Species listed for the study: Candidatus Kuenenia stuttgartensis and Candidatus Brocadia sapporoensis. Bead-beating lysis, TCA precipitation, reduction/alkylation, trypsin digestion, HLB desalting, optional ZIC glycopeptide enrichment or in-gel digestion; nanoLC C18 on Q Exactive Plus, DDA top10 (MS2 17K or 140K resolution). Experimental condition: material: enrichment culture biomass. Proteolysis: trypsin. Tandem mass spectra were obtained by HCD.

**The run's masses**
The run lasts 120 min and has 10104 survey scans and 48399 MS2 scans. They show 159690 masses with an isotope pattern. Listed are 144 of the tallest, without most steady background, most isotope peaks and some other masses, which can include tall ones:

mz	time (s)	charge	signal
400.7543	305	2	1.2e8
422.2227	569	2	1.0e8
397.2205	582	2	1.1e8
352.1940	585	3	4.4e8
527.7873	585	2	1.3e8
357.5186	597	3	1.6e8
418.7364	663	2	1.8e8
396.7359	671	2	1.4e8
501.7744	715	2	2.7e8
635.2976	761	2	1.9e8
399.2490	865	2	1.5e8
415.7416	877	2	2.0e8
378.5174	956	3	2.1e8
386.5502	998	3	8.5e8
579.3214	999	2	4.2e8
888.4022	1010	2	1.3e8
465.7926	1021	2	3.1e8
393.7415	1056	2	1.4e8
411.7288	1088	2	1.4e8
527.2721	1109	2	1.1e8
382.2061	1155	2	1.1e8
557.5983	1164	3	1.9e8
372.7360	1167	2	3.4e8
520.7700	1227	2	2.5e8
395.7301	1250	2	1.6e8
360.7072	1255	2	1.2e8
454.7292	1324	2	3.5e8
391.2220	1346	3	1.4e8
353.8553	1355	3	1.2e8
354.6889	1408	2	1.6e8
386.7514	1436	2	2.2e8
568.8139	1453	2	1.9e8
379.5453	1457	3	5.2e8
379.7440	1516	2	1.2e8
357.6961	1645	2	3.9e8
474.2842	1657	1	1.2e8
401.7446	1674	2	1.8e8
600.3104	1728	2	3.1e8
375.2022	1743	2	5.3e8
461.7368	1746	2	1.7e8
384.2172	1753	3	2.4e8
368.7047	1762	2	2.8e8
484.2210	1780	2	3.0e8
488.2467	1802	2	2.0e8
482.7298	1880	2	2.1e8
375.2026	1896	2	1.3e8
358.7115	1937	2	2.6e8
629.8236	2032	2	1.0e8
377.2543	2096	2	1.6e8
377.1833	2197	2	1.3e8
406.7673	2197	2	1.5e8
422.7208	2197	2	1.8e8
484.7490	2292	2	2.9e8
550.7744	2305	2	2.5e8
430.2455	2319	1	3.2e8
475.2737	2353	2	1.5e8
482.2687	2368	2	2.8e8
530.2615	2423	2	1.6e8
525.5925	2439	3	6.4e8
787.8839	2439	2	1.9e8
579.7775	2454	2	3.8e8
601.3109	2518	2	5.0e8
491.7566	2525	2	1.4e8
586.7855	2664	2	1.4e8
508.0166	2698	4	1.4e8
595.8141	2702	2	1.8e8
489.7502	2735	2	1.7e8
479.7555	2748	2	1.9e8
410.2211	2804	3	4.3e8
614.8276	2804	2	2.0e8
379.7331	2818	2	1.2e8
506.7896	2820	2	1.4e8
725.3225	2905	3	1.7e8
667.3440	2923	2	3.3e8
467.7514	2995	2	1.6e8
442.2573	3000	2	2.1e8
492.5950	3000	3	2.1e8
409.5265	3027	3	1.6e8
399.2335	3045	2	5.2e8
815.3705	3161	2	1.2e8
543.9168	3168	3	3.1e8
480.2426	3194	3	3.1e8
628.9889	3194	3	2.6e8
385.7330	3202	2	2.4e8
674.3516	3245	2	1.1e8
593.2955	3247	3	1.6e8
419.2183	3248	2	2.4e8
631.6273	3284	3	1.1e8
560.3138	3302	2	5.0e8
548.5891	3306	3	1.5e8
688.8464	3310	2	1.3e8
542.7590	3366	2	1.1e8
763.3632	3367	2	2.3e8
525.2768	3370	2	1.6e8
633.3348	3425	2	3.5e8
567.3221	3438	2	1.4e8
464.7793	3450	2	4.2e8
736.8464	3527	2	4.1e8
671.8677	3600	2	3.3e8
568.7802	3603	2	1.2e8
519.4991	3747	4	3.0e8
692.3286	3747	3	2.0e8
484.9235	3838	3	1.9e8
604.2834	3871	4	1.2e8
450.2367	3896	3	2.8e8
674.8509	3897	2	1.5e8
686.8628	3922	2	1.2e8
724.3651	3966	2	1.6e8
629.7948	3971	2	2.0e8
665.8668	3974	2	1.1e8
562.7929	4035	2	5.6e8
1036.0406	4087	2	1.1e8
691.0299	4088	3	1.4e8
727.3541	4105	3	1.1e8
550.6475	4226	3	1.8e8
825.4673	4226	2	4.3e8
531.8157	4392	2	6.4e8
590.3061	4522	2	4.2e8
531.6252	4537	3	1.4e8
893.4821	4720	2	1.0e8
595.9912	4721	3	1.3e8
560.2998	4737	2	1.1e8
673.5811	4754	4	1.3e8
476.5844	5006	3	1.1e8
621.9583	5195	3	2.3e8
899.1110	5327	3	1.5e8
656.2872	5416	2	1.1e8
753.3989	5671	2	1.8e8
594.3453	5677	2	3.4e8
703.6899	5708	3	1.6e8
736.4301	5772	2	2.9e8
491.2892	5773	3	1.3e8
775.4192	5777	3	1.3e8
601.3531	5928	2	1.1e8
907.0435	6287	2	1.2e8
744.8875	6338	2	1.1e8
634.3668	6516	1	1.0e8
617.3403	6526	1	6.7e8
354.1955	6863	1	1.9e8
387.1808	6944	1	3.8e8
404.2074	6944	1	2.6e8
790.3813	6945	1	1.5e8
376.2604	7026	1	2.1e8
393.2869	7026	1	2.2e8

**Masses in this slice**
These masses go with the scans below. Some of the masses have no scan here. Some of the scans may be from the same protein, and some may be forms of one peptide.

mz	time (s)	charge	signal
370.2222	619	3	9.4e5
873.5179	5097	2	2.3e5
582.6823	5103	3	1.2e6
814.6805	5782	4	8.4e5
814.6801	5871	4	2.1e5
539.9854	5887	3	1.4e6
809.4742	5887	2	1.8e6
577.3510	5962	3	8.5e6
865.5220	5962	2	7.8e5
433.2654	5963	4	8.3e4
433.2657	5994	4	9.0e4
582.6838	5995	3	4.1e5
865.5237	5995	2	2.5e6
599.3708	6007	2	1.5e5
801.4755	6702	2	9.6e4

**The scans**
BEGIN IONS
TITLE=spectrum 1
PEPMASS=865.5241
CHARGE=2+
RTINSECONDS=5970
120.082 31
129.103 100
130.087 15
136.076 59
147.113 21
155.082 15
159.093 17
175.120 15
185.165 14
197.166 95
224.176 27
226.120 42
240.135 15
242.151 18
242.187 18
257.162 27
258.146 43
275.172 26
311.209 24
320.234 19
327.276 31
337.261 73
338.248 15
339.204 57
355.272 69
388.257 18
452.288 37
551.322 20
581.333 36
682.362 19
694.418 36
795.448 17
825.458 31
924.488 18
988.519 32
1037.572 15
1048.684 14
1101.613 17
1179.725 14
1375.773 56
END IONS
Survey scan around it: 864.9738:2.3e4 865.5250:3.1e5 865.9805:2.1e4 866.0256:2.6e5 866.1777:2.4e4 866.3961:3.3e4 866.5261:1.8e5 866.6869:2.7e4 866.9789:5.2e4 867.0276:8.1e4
Best hit: KLLPGALIELMYIQK
P(correct): 0.99
Protein: Putative outer membrane protein (OMP) (KSMBR1_1628, Q1PZX1, Kuenenia stuttgartiensis)
Marked peaks:
ion	m/z
y1	147.113
y2	275.172
y3	388.257
y4	551.322
y5	682.362
y6	795.448
y7	924.488
y8	1037.572
y12	1375.773
b2	242.187
b3	355.272
b10	1048.684
b11	1179.725
y1-18	129.103
y1-17	130.087
y2-18	257.162
y2-17	258.146
b2-18	224.176
b3-18	337.261
b3-17	338.248
a3	327.276
int PG	155.082
int PGA	226.120
int IQ	242.151
int LPGA	339.204
int PGALI	452.288
int PGALIE	581.333
imm Y	136.076

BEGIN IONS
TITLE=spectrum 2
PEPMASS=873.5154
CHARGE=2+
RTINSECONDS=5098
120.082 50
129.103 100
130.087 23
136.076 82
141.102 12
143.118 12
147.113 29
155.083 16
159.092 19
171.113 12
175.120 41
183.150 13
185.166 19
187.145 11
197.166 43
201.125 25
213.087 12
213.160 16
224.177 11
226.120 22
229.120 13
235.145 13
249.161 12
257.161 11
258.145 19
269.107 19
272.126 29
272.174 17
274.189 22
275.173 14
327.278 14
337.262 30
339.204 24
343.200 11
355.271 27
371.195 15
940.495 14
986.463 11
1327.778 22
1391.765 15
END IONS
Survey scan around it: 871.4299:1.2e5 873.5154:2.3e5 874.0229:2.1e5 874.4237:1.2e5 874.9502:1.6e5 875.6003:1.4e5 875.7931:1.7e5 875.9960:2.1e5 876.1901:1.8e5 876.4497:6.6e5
Against scan 1, this peptide measures about 15.98 Da heavier. Recurring here: that scan's b3, y1 and y2. Moved by the same mass: that scan's y12 to 1391.765.
Best hit: KLLPGALIELM[Oxidation]YIQK
P(correct): 0.90
Protein: Putative outer membrane protein (OMP) (KSMBR1_1628, Q1PZX1, Kuenenia stuttgartiensis)
Marked peaks:
ion	m/z
y1	147.113
y2	275.173
y12	1391.765
b3	355.271
y1-18	129.103
y1-17	130.087
y2-18	257.161
y2-17	258.145
b2-18	224.177
b3-18	337.262
a3	327.278
int PGA	226.120
int LPGA	339.204
imm Y	136.076

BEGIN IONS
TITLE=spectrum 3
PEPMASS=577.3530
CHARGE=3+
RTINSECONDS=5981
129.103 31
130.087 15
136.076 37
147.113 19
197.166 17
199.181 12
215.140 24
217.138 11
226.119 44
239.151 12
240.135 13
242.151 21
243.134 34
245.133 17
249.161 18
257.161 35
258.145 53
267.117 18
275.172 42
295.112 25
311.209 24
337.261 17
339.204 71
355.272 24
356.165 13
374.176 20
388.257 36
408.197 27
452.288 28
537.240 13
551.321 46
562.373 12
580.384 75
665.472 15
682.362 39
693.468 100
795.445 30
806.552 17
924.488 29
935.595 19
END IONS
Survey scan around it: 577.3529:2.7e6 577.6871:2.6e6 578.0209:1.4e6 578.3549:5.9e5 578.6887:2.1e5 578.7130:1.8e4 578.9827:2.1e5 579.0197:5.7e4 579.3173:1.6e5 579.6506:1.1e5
Same neutral mass as scan 1, in a different charge state and at about the same time. The peaks in common include that scan's b3, y1, y2, y3, y4, y5, y6 and y7.
Best hit: KLLPGALIELMYIQK
P(correct): 0.99
Protein: Putative outer membrane protein (OMP) (KSMBR1_1628, Q1PZX1, Kuenenia stuttgartiensis)
Marked peaks:
ion	m/z
y1	147.113
y2	275.172
y3	388.257
y4	551.321
y5	682.362
y6	795.445
y7	924.488
b3	355.272
b6	580.384
b7	693.468
b8	806.552
b9	935.595
y1-18	129.103
y1-17	130.087
y2-18	257.161
y2-17	258.145
b3-18	337.261
b6-18	562.373
a7	665.472
int IE-28	215.140
int LM-28	217.138
int PGA	226.119
int IQ	242.151
int IE	243.134
int LM	245.133
int MY-28	267.117
int MY	295.112
int LPGA	339.204
int ELM-18	356.165
int ELM	374.176
int LMY	408.197
int PGALI	452.288
int ELMY	537.240
imm Y	136.076

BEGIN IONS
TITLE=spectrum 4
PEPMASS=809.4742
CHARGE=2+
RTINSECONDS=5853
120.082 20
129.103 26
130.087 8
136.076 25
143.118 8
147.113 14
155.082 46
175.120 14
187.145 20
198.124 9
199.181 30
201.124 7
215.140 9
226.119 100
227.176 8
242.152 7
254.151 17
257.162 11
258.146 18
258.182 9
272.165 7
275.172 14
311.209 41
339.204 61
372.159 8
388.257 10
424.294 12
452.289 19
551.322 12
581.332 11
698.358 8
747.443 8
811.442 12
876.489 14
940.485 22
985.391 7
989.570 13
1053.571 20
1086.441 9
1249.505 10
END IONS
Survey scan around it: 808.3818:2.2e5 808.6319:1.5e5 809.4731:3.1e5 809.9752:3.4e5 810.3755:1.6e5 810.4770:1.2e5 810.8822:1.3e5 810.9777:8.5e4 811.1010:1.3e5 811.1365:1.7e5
Against scan 1, the neutral mass is about 112.10 Da lighter. Shared peaks include scan 1's y1, y2, y3 and y4.
Best hit: LLPGALIELM[Oxidation]YIQK
P(correct): 0.99
Protein: Putative outer membrane protein (OMP) (KSMBR1_1628, Q1PZX1, Kuenenia stuttgartiensis)
Marked peaks:
ion	m/z
y1	147.113
y2	275.172
y3	388.257
y4	551.322
y5	698.358
y6	811.442
y7	940.485
y8	1053.571
b2	227.176
b5	452.289
y1-18	129.103
y1-17	130.087
y2-18	257.162
y2-17	258.146
y6-64	747.443
y7-64	876.489
y8-64	989.570
a2	199.181
a5	424.294
int PGA	226.119
int GAL	242.152
int LPGA	339.204
int PGALIE	581.332
imm Y	136.076

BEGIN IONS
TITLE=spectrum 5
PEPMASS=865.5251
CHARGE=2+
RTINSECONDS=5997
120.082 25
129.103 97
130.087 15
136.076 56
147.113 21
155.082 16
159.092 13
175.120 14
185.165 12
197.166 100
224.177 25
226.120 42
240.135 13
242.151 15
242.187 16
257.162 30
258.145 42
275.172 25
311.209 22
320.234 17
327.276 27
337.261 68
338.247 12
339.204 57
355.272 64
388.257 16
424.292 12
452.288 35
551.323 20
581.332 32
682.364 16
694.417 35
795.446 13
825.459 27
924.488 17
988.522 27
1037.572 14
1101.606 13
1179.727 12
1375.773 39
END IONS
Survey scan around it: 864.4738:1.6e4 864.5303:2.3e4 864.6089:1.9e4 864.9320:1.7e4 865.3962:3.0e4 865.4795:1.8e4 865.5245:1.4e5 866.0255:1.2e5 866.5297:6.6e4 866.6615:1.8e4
Same neutral mass as scan 3, in a different charge state and at about the same time. Shared peaks include scan 3's b3, y1, y2, y3, y4, y5, y6 and y7.
Best hit: KLLPGALIELMYIQK
P(correct): 0.99
Protein: Putative outer membrane protein (OMP) (KSMBR1_1628, Q1PZX1, Kuenenia stuttgartiensis)
Marked peaks:
ion	m/z
y1	147.113
y2	275.172
y3	388.257
y4	551.323
y5	682.364
y6	795.446
y7	924.488
y8	1037.572
y12	1375.773
b2	242.187
b3	355.272
b11	1179.727
y1-18	129.103
y1-17	130.087
y2-18	257.162
y2-17	258.145
b2-18	224.177
b3-18	337.261
b3-17	338.247
a3	327.276
int PG	155.082
int PGA	226.120
int IQ	242.151
int LPGA	339.204
int PGALI	452.288
int PGALIE	581.332
imm Y	136.076

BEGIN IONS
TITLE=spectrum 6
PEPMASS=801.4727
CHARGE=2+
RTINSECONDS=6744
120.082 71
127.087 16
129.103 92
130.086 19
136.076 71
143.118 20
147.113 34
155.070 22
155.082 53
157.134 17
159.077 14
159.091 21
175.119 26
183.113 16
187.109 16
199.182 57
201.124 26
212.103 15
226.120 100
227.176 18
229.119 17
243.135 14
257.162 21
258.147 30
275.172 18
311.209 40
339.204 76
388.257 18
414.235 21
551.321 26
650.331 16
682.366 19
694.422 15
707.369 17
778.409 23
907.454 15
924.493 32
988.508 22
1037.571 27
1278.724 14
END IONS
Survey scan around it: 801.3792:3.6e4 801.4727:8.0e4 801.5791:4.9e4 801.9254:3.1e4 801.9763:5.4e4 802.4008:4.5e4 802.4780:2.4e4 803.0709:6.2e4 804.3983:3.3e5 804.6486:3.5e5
Relative to scan 4, this peptide measures about 16.00 Da lighter. The peaks in common include scan 4's b2, y1, y2, y3 and y4. Shifted by that mass: scan 4's y5 to 682.366, y7 to 924.493, y8 to 1037.571.
Best hit: LLPGALIELMYIQK
P(correct): 0.99
Protein: Putative outer membrane protein (OMP) (KSMBR1_1628, Q1PZX1, Kuenenia stuttgartiensis)
Marked peaks:
ion	m/z
y1	147.113
y2	275.172
y3	388.257
y4	551.321
y5	682.366
y7	924.493
y8	1037.571
y11	1278.724
b2	227.176
y1-18	129.103
y1-17	130.086
y2-18	257.162
y2-17	258.147
y6-17	778.409
y7-17	907.454
a2	199.182
int PGA	226.120
int LPGA	339.204
imm Y	136.076

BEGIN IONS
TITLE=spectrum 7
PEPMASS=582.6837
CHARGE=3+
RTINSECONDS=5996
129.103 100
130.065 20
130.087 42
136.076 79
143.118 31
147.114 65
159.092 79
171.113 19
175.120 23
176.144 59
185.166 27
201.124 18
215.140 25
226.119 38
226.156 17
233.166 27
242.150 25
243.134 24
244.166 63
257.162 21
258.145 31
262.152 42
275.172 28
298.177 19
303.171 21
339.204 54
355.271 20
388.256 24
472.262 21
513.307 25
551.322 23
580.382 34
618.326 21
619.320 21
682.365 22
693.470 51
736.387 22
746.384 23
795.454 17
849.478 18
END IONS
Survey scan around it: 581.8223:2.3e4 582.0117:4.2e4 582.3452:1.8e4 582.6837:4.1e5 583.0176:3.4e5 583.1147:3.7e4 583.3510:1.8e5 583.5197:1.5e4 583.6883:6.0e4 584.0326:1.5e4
The same neutral mass as scan 2, in a different charge state, but 15 min later. Shared peaks include scan 2's b3, y1 and y2.
Best hit: KLLPGALIELM[Oxidation]YIQK
P(correct): 0.99
Protein: Putative outer membrane protein (OMP) (KSMBR1_1628, Q1PZX1, Kuenenia stuttgartiensis)
Marked peaks:
ion	m/z
y1	147.114
y2	275.172
y3	388.256
y4	551.322
b3	355.271
b6	580.382
b7	693.470
y1-18	129.103
y1-17	130.087
y2-18	257.162
y2-17	258.145
int PGA	226.119
int GAL	242.150
int LPGA	339.204
imm Y	136.076

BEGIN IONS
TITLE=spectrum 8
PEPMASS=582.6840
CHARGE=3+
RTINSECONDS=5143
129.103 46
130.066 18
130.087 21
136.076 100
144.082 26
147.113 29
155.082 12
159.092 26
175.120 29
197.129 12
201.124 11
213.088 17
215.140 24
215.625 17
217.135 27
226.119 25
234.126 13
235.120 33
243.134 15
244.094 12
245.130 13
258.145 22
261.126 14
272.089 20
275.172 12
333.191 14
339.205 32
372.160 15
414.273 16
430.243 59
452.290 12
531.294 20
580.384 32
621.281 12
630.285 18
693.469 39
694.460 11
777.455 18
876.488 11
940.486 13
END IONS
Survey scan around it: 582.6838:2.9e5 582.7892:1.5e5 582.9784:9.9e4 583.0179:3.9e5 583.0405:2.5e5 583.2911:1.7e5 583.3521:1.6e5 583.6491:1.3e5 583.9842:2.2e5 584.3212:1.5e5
The same precursor as scan 7, but 14 min earlier. Recurring here: scan 7's b6, b7, y1 and y2.
Best hit: KLLPGALIELM[Oxidation]YIQK
P(correct): 0.90
Protein: Putative outer membrane protein (OMP) (KSMBR1_1628, Q1PZX1, Kuenenia stuttgartiensis)
Marked peaks:
ion	m/z
y1	147.113
y2	275.172
y7	940.486
b6	580.384
b7	693.469
y1-18	129.103
y1-17	130.087
y2-17	258.145
y7-64	876.488
int PGA	226.119
int LPGA	339.205
int PGALI	452.290
imm Y	136.076

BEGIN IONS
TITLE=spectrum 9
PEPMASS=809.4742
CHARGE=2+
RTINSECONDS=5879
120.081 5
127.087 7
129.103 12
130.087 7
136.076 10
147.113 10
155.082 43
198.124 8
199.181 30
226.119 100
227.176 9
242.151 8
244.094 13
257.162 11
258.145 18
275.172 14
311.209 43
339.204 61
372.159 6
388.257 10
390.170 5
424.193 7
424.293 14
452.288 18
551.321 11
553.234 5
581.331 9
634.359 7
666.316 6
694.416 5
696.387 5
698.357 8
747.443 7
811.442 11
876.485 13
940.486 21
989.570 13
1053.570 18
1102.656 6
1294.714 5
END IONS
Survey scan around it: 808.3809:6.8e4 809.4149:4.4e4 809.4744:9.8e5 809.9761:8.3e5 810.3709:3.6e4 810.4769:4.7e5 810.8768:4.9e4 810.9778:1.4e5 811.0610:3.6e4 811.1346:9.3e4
Same precursor as scan 4 and at about the same time. Recurring here: that scan's y1, y2, y3, y4, y5, y6, y7 and y8.
Best hit: LLPGALIELM[Oxidation]YIQK
P(correct): 0.99
Protein: Putative outer membrane protein (OMP) (KSMBR1_1628, Q1PZX1, Kuenenia stuttgartiensis)
Marked peaks:
ion	m/z
y1	147.113
y2	275.172
y3	388.257
y4	551.321
y5	698.357
y6	811.442
y7	940.486
y8	1053.570
y11	1294.714
y12(2+)	696.387
b2	227.176
b5	452.288
y1-18	129.103
y1-17	130.087
y2-18	257.162
y2-17	258.145
y5-64	634.359
y6-64	747.443
y7-64	876.485
y8-64	989.570
y9-64	1102.656
a2	199.181
a5	424.293
int PGA	226.119
int GAL	242.151
int LPGA	339.204
int ELM[Oxidation]-18	372.159
int ELM[Oxidation]	390.170
int LM[Oxidation]Y	424.193
int ELM[Oxidation]Y	553.234
int PGALIE	581.331
imm Y	136.076

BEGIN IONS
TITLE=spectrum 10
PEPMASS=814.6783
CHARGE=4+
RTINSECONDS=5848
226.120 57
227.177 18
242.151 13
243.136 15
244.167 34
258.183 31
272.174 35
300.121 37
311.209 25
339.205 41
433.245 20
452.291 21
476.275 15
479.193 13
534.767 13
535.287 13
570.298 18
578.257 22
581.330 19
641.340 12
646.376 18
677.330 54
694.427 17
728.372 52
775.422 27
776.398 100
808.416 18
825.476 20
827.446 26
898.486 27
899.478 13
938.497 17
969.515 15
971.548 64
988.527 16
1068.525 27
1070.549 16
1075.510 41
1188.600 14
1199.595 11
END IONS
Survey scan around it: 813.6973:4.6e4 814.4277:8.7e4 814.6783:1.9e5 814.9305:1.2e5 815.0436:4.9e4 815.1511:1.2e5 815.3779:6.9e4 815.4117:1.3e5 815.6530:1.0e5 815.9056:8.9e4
Best hit: LLPGALIELMYIQKNN[Deamidated]QDETAAVSAHTGAGK at M+1
P(correct): 0.35
Competing matches: LLPGALIELMYIQKN[Deamidated]NQDETAAVSAHTGAGK at M+1 [0.30]; LLPGALIELMYIQKNNQ[Deamidated]DETAAVSAHTGAGK at M+1 [0.10]; LLPGALIELMYIQ[Deamidated]KNNQDETAAVSAHTGAGK at M+1 [0.05]
Protein: Putative outer membrane protein (OMP) (KSMBR1_1628, Q1PZX1, Kuenenia stuttgartiensis)
Marked peaks under the best match:
ion	m/z
y5	433.245
y6	570.298
y7	641.340
y8	728.372
y9	827.446
y10	898.486
y11	969.515
y12	1070.549
y13	1199.595
b2	227.177
b5	452.291
int PGA	226.120
int GAL	242.151
int LPGA	339.205
int PGALIE	581.330

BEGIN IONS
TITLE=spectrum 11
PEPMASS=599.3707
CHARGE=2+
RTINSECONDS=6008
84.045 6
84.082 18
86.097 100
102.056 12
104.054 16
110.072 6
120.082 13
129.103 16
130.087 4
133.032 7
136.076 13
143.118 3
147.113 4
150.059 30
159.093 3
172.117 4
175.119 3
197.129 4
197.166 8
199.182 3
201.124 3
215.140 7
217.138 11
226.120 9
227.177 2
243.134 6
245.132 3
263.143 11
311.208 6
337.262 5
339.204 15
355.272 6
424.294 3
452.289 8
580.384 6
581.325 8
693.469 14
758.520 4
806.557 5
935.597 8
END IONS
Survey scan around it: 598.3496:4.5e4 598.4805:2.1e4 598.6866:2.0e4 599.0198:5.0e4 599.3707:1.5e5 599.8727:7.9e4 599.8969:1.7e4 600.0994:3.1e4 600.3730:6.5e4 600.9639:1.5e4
Relative to scan 1, this peptide measures about 532.31 Da lighter. The peaks in common include scan 1's b3. Shifted by that mass: that scan's y5 to 150.059 (y1 here), y6 to 263.143 (y2 here).
Best hit: KLLPGALIELM
P(correct): 0.99
Protein: Putative outer membrane protein (OMP) (KSMBR1_1628, Q1PZX1, Kuenenia stuttgartiensis)
Marked peaks:
ion	m/z
y1	150.059
y2	263.143
b3	355.272
b6	580.384
b7	693.469
b8	806.557
b9	935.597
y2-18	245.132
b3-18	337.262
int LL-28	199.182
int IE-28	215.140
int PGA	226.120
int LL	227.177
int IE	243.134
int LPGA	339.204
int PGALI	452.289
imm E-18	84.045
imm K-17	84.082
imm L/I	86.097
imm E	102.056
imm M	104.054

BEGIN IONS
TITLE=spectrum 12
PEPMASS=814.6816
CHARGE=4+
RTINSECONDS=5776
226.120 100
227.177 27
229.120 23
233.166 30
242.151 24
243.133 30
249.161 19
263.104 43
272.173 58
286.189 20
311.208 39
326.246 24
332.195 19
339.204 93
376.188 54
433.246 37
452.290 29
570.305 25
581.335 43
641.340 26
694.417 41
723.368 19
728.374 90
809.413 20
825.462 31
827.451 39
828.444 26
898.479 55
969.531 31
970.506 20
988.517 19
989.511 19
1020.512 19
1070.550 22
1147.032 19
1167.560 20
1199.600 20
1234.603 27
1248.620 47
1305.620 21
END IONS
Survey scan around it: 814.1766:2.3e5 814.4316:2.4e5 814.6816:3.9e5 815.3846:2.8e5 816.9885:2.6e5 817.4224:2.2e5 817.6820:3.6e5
Best hit: LLPGALIELMYIQKNNQDETAAVSAHTGAGK at M+2
P(correct): 0.85
Protein: Putative outer membrane protein (OMP) (KSMBR1_1628, Q1PZX1, Kuenenia stuttgartiensis)
Marked peaks:
ion	m/z
y4	332.195
y5	433.246
y6	570.305
y7	641.340
y8	728.374
y9	827.451
y10	898.479
y11	969.531
y12	1070.550
y13	1199.600
y20(2+)	1020.512
y22(2+)	1167.560
b2	227.177
b5	452.290
int PGA	226.120
int GAL	242.151
int LPGA	339.204
int PGALIE	581.335

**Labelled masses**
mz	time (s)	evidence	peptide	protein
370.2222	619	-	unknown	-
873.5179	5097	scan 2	KLLPGALIELM[Oxidation]YIQK	Putative outer membrane protein (OMP) (Q1PZX1)
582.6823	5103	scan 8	KLLPGALIELM[Oxidation]YIQK	Putative outer membrane protein (OMP) (Q1PZX1)
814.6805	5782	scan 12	LLPGALIELMYIQKNNQDETAAVSAHTGAGK at M+2	Putative outer membrane protein (OMP) (Q1PZX1)
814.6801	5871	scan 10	LLPGALIELMYIQKNN[Deamidated]QDETAAVSAHTGAGK at M+1 (uncertain)	Putative outer membrane protein (OMP) (Q1PZX1)
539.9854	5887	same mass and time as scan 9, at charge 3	LLPGALIELM[Oxidation]YIQK	Putative outer membrane protein (OMP) (Q1PZX1)
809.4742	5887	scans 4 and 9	LLPGALIELM[Oxidation]YIQK	Putative outer membrane protein (OMP) (Q1PZX1)
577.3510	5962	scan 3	KLLPGALIELMYIQK	Putative outer membrane protein (OMP) (Q1PZX1)
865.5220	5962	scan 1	KLLPGALIELMYIQK	Putative outer membrane protein (OMP) (Q1PZX1)
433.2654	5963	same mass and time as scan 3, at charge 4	KLLPGALIELMYIQK	Putative outer membrane protein (OMP) (Q1PZX1)
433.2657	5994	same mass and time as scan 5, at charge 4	KLLPGALIELMYIQK	Putative outer membrane protein (OMP) (Q1PZX1)
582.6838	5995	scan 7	KLLPGALIELM[Oxidation]YIQK	Putative outer membrane protein (OMP) (Q1PZX1)
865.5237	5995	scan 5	KLLPGALIELMYIQK	Putative outer membrane protein (OMP) (Q1PZX1)
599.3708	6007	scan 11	KLLPGALIELM	Putative outer membrane protein (OMP) (Q1PZX1)
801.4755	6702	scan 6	LLPGALIELMYIQK	Putative outer membrane protein (OMP) (Q1PZX1)

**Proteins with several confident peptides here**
- Scans 1, 2, 3, 4, 5, 6, 7, 8, 9, 10, 11 and 12: 4 peptides of Putative outer membrane protein (OMP) (KSMBR1_1628, Q1PZX1, Kuenenia stuttgartiensis). These scans cover residues 312-343 of its 556 residues.